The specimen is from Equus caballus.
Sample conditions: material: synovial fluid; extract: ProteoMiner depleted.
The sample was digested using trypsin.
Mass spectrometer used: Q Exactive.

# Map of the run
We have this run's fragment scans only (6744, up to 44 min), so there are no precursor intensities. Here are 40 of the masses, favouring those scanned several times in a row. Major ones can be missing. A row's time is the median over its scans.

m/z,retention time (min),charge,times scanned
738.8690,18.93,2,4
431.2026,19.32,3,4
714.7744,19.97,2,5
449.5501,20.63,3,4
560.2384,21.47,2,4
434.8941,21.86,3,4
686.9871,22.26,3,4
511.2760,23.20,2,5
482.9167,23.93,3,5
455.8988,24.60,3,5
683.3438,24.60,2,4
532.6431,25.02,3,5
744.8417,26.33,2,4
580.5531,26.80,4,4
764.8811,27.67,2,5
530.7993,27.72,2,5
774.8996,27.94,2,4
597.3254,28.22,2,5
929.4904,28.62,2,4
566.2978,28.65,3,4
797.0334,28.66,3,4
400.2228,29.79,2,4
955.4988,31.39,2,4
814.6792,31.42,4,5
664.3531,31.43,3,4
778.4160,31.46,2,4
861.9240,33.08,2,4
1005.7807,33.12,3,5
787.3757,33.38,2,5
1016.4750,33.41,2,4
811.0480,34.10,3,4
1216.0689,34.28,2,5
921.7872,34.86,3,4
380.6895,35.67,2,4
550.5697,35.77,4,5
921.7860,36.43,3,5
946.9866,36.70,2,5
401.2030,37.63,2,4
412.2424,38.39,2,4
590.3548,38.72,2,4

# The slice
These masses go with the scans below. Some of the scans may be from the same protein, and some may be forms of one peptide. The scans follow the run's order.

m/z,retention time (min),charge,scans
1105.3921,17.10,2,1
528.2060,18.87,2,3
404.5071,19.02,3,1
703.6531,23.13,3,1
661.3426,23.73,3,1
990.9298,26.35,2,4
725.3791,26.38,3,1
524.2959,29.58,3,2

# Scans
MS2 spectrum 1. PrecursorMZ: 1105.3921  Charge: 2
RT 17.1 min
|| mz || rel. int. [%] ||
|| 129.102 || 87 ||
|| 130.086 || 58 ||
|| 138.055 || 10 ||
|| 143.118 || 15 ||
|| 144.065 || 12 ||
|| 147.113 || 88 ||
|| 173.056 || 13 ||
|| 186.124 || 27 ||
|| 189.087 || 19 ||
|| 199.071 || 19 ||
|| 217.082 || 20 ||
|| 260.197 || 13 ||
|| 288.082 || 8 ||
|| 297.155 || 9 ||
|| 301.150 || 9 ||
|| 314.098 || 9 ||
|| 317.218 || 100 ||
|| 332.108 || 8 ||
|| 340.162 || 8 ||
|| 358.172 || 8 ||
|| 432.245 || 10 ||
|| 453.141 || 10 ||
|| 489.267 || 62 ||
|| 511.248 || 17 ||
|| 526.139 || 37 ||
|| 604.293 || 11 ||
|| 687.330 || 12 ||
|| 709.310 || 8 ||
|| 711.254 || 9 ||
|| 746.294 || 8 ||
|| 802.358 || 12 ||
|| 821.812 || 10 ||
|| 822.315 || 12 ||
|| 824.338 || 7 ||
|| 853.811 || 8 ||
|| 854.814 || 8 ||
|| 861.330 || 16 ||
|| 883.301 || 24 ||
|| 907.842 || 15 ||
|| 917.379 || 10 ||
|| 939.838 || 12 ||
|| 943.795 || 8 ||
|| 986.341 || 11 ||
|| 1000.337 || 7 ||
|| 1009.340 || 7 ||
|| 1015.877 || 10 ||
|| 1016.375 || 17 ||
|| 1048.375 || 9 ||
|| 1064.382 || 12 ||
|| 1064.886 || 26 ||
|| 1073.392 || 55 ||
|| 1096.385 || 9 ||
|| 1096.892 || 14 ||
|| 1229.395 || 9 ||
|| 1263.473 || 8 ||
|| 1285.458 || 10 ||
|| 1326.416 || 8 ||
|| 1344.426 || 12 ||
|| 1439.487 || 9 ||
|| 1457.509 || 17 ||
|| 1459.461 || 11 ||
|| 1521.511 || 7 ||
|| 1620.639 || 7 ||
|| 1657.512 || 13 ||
Matches:
- DTDGDGKGDAC(cam)DDDM(ox)DGDGIK plus a sodium ion in place of a proton (+21.982 Da), site not determined, 0.90
Source protein: Thrombospondin-4 (THBS4, F7E0P3)
Explained peaks: 317.218 y(3); 147.113 y(1); 129.102 y(1)-H2O; 489.267 y(5); 130.086 y(1)-NH3; 1073.392 precursor-CH4SO 2+; 186.124 internal GK; 883.301 b(9); 217.082 b(2); 189.087 a(2); 199.071 b(2)-H2O; 1457.509 y(14)-CH4SO; 907.842 y(18)-CH4SO 2+; 1096.892 precursor-H2O 2+ isotope; 173.056 internal DG; 1657.512 b(16)-CH4SO; 260.197 y(2); 822.315 y(16)-CH4SO 2+ isotope; 939.838 y(18) 2+; 1344.426 b(13); 687.330 y(7)-CH4SO; 802.358 y(8)-CH4SO; 604.293 y(6); 1459.461 b(14); 917.379 y(9)-CH4SO; 821.812 y(16)-CH4SO 2+; 432.245 y(4); 1229.395 b(12); 314.098 b(3)-H2O; 301.150 internal DGK; 1096.385 precursor-H2O 2+; 1326.416 b(13)-H2O; 853.811 y(16) 2+; 332.108 b(3); 288.082 internal DGD; 358.172 internal GDGK; 1263.473 y(12)-CH4SO; 746.294 b(8); 1521.511 y(14)

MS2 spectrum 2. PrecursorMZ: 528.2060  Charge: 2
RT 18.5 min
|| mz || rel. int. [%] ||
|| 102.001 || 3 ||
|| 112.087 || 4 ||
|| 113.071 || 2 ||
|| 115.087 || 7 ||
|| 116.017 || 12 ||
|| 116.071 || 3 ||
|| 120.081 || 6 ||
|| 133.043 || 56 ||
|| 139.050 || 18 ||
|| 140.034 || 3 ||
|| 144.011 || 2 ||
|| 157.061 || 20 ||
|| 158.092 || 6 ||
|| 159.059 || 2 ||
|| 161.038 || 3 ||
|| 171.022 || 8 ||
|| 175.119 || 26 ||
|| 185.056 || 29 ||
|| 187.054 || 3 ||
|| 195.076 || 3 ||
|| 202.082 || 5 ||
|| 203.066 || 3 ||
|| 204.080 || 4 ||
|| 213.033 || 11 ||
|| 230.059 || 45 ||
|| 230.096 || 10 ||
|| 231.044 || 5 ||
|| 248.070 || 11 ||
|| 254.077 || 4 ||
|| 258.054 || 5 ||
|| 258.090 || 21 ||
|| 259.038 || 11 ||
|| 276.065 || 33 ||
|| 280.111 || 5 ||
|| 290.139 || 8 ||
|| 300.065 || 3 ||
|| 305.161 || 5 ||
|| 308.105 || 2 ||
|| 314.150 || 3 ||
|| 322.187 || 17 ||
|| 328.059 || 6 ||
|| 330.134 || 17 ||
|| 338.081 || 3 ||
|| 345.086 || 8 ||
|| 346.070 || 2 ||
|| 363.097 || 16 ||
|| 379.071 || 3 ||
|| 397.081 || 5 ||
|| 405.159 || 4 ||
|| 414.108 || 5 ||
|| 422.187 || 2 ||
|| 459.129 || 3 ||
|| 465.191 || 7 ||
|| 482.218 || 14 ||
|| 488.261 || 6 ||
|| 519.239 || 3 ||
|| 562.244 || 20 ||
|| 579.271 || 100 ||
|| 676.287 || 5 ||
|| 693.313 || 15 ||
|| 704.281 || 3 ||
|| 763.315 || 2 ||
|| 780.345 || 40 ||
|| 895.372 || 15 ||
Matches:
- C(cam)DSNPC(cam)FR, 0.99
Source protein: Thrombospondin-4 (THBS4, F7E0P3)
Explained peaks: 579.271 y(4); 133.043 a(1); 780.345 y(6); 276.065 b(2); 185.056 internal DS-H2O; 175.119 y(1); 258.090 internal PC(cam); 562.244 y(4)-NH3; 322.187 y(2); 363.097 b(3); 895.372 y(7); 693.313 y(5); 482.218 y(3); 248.070 a(2); 230.096 internal PC(cam)-CO; 290.139 y(4) 2+; 345.086 b(3)-H2O; 465.191 y(3)-NH3; 120.081 F immonium; 158.092 y(1)-NH3; 202.082 internal SN; 280.111 internal C(cam)F-CO; 258.054 b(2)-H2O; 676.287 y(5)-NH3; 305.161 y(2)-NH3; 405.159 internal PC(cam)F; 112.087 R-NH3 immonium; 203.066 internal DS; 459.129 b(4)-H2O; 308.105 internal C(cam)F; 763.315 y(6)-NH3

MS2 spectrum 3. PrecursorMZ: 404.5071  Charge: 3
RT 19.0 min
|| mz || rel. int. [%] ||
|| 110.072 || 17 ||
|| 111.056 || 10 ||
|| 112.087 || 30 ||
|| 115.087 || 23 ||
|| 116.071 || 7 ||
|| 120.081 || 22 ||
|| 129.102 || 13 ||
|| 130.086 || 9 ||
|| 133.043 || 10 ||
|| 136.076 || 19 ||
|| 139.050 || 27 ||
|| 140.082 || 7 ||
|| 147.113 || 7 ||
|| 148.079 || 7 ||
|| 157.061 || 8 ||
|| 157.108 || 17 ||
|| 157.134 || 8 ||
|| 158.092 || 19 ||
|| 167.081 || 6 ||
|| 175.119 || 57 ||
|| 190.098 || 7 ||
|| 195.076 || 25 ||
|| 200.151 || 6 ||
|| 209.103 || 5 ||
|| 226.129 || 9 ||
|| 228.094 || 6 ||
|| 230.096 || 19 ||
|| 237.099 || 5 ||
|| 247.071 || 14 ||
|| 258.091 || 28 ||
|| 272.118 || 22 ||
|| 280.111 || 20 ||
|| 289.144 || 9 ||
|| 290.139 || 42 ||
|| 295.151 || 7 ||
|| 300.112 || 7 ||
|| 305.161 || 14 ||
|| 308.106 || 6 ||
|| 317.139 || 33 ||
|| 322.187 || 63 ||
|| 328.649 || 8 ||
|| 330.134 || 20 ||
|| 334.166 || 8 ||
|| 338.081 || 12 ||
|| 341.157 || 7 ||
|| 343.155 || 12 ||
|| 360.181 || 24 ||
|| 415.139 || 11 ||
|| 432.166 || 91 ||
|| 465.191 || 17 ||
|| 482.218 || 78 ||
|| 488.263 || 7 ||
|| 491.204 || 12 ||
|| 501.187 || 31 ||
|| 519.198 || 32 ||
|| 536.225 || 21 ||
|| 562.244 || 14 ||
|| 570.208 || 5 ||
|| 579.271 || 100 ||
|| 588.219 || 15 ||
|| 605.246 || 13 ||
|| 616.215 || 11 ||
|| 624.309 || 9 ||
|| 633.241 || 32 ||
Against scan 2, the neutral mass is about 156.10 Da heavier. Shared peaks include that scan's y(1), y(2), y(3), y(4) and y(4) 2+. Moved by the same mass: that scan's b(2) to 432.166 (b(3) here), b(3) to 519.198 (b(4) here).
Matches:
- RC(cam)DSNPC(cam)FR, 0.99
Source protein: Thrombospondin-4 (THBS4, F7E0P3)
Explained peaks: 579.271 y(4); 432.166 b(3); 482.218 y(3); 322.187 y(2); 175.119 y(1); 290.139 y(4) 2+; 317.139 b(2); 633.241 b(5); 519.198 b(4); 501.187 b(4)-H2O; 112.087 R-NH3 immonium; 258.091 internal PC(cam); 120.081 F immonium; 280.111 internal C(cam)F-CO; 158.092 y(1)-NH3; 230.096 internal PC(cam)-CO; 157.108 y(1)-H2O; 465.191 y(3)-NH3; 562.244 y(4)-NH3; 305.161 y(2)-NH3; 605.246 a(5); 491.204 a(4); 616.215 b(5)-NH3; 415.139 b(3)-NH3; 133.043 C(cam) immonium; 289.144 a(2); 300.112 b(2)-NH3; 308.106 internal C(cam)F

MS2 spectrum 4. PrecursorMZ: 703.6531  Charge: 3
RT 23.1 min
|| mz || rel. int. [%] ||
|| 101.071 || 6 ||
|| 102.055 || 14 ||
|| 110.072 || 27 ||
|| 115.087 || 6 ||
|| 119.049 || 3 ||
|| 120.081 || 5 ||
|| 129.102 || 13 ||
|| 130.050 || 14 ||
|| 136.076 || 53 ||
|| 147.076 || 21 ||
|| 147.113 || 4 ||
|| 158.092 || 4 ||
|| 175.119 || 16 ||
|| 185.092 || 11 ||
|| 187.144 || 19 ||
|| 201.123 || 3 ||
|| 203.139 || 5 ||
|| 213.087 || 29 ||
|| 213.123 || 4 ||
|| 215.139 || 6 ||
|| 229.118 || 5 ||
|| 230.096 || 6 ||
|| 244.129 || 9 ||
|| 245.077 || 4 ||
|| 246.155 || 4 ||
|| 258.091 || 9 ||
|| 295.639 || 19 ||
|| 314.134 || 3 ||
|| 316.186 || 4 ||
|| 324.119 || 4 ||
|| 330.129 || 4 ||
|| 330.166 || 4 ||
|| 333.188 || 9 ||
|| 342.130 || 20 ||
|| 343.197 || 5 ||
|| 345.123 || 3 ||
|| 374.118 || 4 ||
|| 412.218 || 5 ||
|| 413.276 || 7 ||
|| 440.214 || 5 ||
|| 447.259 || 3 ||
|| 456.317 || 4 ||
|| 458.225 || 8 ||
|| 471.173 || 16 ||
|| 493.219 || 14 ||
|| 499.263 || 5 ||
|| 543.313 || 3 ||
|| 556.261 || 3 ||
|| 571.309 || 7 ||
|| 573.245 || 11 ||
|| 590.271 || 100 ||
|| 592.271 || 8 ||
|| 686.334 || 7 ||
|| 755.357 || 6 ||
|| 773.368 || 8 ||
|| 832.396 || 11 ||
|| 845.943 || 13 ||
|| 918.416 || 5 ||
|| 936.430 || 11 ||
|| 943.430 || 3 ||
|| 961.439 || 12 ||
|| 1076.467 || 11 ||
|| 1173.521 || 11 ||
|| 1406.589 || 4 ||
Matches:
- KDVDIDSYPDEELPC(cam)SAR, 0.99
Source protein: Thrombospondin-4 (THBS4, F7E0P3)
Explained peaks: 590.271 y(5); 136.076 Y immonium; 213.087 internal PD; 342.130 internal PDE; 295.639 y(5) 2+; 471.173 internal PDEE; 175.119 y(1); 493.219 y(4); 102.055 E immonium; 961.439 y(8); 1076.467 y(9); 1173.521 y(10); 185.092 internal PD-CO; 936.430 b(8); 832.396 y(7); 573.245 y(5)-NH3; 258.091 internal PC(cam); 333.188 y(3); 244.129 b(2); 458.225 b(4); 773.368 b(7); 686.334 b(6); 571.309 b(5); 755.357 b(7)-H2O; 230.096 internal PC(cam)-CO; 343.197 b(3); 229.118 internal DI; 918.416 b(8)-H2O; 440.214 b(4)-H2O; 330.129 internal DVD; 1406.589 b(12); 158.092 y(1)-NH3; 245.077 internal DE; 246.155 y(2); 324.119 internal PDE-H2O; 374.118 internal DEE; 201.123 internal DI-CO; 543.313 a(5); 943.430 y(8)-H2O; 345.123 internal PC(cam)S

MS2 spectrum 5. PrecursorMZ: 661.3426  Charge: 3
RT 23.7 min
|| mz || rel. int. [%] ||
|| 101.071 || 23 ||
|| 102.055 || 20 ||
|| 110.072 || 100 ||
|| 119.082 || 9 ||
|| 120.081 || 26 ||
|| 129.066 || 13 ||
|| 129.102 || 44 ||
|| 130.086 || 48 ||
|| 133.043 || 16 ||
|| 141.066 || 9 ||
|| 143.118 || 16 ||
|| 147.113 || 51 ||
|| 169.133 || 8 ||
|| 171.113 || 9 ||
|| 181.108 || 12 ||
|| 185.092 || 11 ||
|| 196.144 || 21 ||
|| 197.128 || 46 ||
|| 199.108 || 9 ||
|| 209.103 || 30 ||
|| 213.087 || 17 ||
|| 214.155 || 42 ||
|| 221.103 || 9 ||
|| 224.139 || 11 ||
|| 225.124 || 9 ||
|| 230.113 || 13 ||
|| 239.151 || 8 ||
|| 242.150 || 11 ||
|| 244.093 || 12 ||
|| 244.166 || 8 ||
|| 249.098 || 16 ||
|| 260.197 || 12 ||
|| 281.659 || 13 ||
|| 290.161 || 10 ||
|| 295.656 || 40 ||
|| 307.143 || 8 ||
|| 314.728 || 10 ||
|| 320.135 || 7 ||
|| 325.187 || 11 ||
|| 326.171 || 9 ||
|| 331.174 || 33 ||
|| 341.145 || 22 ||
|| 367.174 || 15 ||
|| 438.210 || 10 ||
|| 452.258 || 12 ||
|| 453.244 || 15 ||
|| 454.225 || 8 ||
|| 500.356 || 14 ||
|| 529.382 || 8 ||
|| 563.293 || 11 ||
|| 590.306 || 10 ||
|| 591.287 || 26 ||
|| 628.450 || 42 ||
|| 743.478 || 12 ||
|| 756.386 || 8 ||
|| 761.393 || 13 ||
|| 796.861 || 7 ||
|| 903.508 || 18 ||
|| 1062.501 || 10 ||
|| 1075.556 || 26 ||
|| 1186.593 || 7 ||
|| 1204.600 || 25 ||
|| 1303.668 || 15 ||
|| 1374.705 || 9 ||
Matches:
- QLTQHAVEGDC(cam)DVRLLK, 0.99
Source protein: Alpha-2-HS-glycoprotein (AHSG, A0A5F5Q0V8)
Explained peaks: 110.072 H immonium; 147.113 y(1); 130.086 y(1)-NH3; 129.102 y(1)-H2O; 628.450 y(5); 214.155 a(2); 295.656 b(5)-H2O 2+; 331.174 b(6)-H2O 2+; 209.103 internal HA; 1075.556 y(9); 591.287 b(5)-NH3; 1204.600 y(10); 101.071 a(1); 102.055 E immonium; 903.508 y(7); 143.118 internal AV-CO; 133.043 C(cam) immonium; 453.244 b(4)-H2O; 367.174 internal TQH; 1303.668 y(11); 761.393 b(7)-NH3; 230.113 internal TQ; 743.478 y(6); 452.258 y(7) 2+; 260.197 y(2); 181.108 internal HA-CO; 325.187 b(3)-H2O; 224.139 b(2)-H2O; 242.150 b(2); 438.210 internal TQHA; 590.306 b(5)-H2O; 314.728 y(5) 2+; 1374.705 y(12); 326.171 b(3)-NH3; 225.124 b(2)-NH3; 171.113 internal AV; 756.386 y(13) 2+; 529.382 y(4); 454.225 b(4)-NH3; 796.861 b(14)-NH3 2+; 1186.593 y(10)-H2O

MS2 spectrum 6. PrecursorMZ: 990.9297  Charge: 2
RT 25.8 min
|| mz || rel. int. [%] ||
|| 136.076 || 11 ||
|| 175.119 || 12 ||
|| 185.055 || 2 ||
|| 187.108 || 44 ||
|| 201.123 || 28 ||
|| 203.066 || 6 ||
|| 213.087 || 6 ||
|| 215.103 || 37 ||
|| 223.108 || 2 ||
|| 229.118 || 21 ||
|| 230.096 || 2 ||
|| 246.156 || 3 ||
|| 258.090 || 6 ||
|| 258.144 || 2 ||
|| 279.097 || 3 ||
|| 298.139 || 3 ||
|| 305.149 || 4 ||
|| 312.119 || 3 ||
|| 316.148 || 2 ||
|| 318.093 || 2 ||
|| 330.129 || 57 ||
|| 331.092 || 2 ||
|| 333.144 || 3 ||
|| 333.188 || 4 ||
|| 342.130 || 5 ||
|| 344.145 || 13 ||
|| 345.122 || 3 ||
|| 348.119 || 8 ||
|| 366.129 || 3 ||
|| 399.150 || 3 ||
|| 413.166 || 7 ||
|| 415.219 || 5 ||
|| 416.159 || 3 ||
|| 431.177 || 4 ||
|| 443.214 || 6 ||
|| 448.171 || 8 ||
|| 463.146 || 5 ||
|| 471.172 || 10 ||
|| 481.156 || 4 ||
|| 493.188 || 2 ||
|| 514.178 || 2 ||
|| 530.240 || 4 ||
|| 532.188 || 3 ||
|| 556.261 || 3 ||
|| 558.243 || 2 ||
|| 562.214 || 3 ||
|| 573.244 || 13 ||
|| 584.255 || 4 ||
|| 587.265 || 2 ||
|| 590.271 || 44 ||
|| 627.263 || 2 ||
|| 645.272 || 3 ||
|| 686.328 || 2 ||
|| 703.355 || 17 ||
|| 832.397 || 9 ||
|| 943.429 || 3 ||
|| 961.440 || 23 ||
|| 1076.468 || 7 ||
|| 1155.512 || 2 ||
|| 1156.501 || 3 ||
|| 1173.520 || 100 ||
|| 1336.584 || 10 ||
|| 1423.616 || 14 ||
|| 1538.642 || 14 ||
Relative to scan 4, the neutral mass is about 128.09 Da lighter. Recurring here: that scan's y(1), y(2), y(3), y(5), y(7), y(8), y(9) and y(10). Moved by the same mass: that scan's b(3) to 215.103 (b(2) here), b(4) to 330.129 (b(3) here), b(5) to 443.214 (b(4) here), b(6) to 558.243 (b(5) here), b(7) to 645.272 (b(6) here).
Matches:
- DVDIDSYPDEELPC(cam)SAR, 0.99
Source protein: Thrombospondin-4 (THBS4, F7E0P3)
Explained peaks: 1173.520 y(10); 330.129 b(3); 590.271 y(5); 187.108 a(2); 215.103 b(2); 201.123 internal DI-CO; 961.440 y(8); 229.118 internal DI; 703.355 y(6); 1538.642 y(13); 1423.616 y(12); 573.244 y(5)-NH3; 344.145 internal DID; 175.119 y(1); 136.076 Y immonium; 1336.584 y(11); 471.172 internal PDEE; 832.397 y(7); 348.119 internal DSY-H2O; 1076.468 y(9); 443.214 b(4); 258.090 internal PC(cam); 203.066 internal DS; 213.087 internal PD; 342.130 internal PDE; 415.219 a(4); 333.188 y(3); 431.177 internal DIDS; 584.255 internal PDEEL; 943.429 y(8)-H2O; 298.139 internal IDS-H2O; 366.129 internal DSY; 312.119 b(3)-H2O; 1156.501 y(10)-NH3; 246.156 y(2); 645.272 b(6); 416.159 internal PC(cam)SA; 345.122 internal PC(cam)S; 185.055 internal DS-H2O; 316.148 internal IDS; 1155.512 y(10)-H2O; 627.263 b(6)-H2O; 558.243 b(5); 686.328 y(6)-NH3; 587.265 y(10) 2+; 230.096 internal PC(cam)-CO

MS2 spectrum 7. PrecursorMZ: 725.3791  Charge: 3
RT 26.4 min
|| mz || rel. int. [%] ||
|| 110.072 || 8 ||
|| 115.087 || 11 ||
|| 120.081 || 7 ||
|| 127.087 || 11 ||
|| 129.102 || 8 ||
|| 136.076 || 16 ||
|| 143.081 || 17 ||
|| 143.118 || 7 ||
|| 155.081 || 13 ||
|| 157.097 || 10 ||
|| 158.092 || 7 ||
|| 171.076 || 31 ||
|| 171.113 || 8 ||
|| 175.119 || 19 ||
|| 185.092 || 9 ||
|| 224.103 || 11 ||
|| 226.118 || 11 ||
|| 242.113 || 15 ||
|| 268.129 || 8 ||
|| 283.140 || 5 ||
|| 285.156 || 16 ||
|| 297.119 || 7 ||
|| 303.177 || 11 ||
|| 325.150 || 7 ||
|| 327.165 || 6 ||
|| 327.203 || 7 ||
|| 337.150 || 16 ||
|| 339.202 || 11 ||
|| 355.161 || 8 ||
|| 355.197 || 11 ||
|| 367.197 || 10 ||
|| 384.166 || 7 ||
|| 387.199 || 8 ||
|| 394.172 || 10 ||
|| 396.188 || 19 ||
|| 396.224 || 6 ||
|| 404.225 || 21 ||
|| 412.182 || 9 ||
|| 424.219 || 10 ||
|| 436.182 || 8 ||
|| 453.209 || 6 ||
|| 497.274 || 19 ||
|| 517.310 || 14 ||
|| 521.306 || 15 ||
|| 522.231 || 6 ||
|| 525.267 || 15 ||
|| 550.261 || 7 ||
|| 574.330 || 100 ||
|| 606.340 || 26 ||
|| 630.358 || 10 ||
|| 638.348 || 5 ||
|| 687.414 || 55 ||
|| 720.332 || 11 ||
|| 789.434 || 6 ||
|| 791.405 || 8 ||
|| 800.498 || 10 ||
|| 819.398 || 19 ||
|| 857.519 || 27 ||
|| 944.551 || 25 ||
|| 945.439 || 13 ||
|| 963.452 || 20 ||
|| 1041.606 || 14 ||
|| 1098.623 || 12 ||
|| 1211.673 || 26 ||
Matches:
- GSP(ox)GPQGPP(ox)GVP(ox)GPSGLIGITGAR, 0.55
- something else, 0.45
Source protein: Collagen type III alpha 1 chain (COL3A1, A0A9L0T3T3), if the peptide is right
Explained peaks: 574.330 y(6); 687.414 y(7); 171.076 internal P(ox)G; 857.519 y(9); 606.340 y(13) 2+; 1211.673 y(13); 944.551 y(10); 404.225 y(4); 963.452 b(11); 175.119 y(1); 396.188 internal P(ox)GPQ; 143.081 internal P(ox)G-CO; 242.113 internal GPS; 521.306 y(11) 2+; 525.267 internal P(ox)GPSGL; 517.310 y(5); 1041.606 y(11); 155.081 internal GP; 945.439 b(11)-H2O; 1098.623 y(12); 303.177 y(3); 224.103 internal GPS-H2O; 226.118 internal PQ; 127.087 internal GP-CO; 355.197 internal PSGL; 800.498 y(8); 394.172 b(5)-H2O; 367.197 internal PP(ox)GV; 157.097 internal GV; 412.182 b(5); 185.092 internal PS; 268.129 internal P(ox)GP; 355.161 internal SP(ox)GP; 129.102 internal GV-CO; 387.199 y(4)-NH3; 171.113 internal GL; 550.261 internal P(ox)GPQGP; 158.092 y(1)-NH3; 143.118 internal GL-CO; 297.119 b(4)-H2O; 325.150 internal GPP(ox)G; 327.165 internal GVP(ox)G; 522.231 b(6)-H2O; 453.209 internal P(ox)GPQG; 789.434 y(17) 2+; 283.140 internal GPQ

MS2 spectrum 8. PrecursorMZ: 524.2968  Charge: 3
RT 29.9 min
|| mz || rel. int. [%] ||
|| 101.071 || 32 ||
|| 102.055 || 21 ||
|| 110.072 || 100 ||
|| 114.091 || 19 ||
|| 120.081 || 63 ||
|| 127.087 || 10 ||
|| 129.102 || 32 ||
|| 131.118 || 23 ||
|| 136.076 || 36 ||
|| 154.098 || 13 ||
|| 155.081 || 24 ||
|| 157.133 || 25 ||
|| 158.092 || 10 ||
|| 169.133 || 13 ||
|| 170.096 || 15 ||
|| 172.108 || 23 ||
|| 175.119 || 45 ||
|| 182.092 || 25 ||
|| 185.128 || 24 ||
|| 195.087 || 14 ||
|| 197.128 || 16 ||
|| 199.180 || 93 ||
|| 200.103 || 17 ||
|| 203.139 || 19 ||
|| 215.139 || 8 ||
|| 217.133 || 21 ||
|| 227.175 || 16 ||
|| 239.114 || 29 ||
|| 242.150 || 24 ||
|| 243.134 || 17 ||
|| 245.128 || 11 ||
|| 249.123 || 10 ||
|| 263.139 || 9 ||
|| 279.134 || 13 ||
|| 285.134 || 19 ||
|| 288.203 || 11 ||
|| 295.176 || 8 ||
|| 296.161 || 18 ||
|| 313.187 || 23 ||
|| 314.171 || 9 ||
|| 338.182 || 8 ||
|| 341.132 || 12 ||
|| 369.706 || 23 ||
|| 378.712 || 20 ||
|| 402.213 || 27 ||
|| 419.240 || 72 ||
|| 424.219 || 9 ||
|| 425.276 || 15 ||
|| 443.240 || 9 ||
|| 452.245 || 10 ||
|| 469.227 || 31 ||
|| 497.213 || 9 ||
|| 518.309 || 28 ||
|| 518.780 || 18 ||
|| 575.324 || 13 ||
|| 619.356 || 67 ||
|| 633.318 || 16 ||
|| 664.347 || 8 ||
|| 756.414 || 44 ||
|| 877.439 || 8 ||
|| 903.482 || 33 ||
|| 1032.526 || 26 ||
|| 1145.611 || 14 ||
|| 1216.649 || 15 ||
Matches:
- ILQALEFHTVPFR, 0.99
Source protein: Galectin-3-binding protein (LGALS3BP, A0A3Q2I8H8)
Explained peaks: 110.072 H immonium; 199.180 a(2); 419.240 y(3); 619.356 y(5); 120.081 F immonium; 175.119 y(1); 756.414 y(6); 903.482 y(7); 101.071 Q immonium; 239.114 internal HT; 518.309 y(4); 402.213 y(3)-NH3; 1032.526 y(8); 157.133 internal AL-CO; 185.128 internal AL; 242.150 internal LQ; 172.108 internal QA-CO; 369.706 y(6)-H2O 2+; 313.187 internal LQA; 102.055 E immonium; 217.133 internal PF-CO; 378.712 y(6) 2+; 285.134 internal FH; 296.161 internal ALE-H2O; 518.780 b(9)-NH3 2+; 200.103 internal QA; 243.134 internal LE; 227.175 b(2); 197.128 internal VP; 1216.649 y(10); 1145.611 y(9); 169.133 internal VP-CO; 245.128 internal PF; 158.092 y(1)-NH3; 452.245 y(7) 2+; 443.240 y(7)-H2O 2+; 314.171 internal ALE; 338.182 internal HTV; 215.139 internal LE-CO; 664.347 y(11)-NH3 2+

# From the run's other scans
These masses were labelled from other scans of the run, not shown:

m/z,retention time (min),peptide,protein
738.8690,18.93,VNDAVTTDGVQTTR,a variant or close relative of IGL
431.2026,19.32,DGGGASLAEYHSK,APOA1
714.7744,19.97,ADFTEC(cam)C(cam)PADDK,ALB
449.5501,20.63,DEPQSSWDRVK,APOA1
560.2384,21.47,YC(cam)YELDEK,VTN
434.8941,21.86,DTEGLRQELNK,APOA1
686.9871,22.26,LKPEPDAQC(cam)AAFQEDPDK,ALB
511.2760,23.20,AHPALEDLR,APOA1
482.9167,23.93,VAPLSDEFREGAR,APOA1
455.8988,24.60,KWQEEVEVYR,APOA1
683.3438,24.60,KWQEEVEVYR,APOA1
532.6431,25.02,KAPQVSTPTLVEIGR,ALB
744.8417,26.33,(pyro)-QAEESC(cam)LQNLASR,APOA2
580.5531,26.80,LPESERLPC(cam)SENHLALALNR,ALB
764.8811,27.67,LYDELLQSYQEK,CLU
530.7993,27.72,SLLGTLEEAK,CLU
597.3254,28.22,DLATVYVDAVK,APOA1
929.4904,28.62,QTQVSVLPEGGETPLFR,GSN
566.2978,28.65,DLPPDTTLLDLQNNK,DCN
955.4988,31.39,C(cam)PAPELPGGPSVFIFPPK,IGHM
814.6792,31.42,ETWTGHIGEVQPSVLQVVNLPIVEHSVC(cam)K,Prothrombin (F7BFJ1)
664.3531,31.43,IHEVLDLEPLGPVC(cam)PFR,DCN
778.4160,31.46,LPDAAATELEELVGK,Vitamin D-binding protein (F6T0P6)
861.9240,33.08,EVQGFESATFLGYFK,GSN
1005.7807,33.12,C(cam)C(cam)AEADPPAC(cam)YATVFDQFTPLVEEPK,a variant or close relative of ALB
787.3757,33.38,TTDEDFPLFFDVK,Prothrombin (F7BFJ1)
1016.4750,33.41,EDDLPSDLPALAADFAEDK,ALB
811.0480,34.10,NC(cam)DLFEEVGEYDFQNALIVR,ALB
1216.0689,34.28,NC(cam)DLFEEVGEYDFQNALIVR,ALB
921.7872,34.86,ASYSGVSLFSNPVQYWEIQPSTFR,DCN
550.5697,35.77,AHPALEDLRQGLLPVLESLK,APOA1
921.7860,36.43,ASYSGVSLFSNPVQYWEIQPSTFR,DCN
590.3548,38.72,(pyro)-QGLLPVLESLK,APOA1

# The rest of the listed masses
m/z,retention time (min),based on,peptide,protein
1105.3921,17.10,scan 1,DTDGDGKGDAC(cam)DDDM(ox)DGDGIK with a sodium ion in place of a proton (+21.982 Da) (unlocalised),THBS4
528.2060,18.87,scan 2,C(cam)DSNPC(cam)FR,THBS4
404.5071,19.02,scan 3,RC(cam)DSNPC(cam)FR,THBS4
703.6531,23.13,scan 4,KDVDIDSYPDEELPC(cam)SAR,THBS4
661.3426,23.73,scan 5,QLTQHAVEGDC(cam)DVRLLK,AHSG
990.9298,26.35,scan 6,DVDIDSYPDEELPC(cam)SAR,THBS4
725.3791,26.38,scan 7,GSP(ox)GPQGPP(ox)GVP(ox)GPSGLIGITGAR (uncertain),"COL3A1, if the peptide is right"
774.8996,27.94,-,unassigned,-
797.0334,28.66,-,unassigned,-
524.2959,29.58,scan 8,ILQALEFHTVPFR,LGALS3BP
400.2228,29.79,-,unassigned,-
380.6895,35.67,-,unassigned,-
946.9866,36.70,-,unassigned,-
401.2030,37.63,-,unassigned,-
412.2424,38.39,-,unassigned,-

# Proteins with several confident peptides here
- Scans 1, 2, 3, 4 and 6: 5 peptides of Thrombospondin-4 (THBS4, F7E0P3). These scans cover residues 289-297, 463-480 and 556-576 of its 961 residues.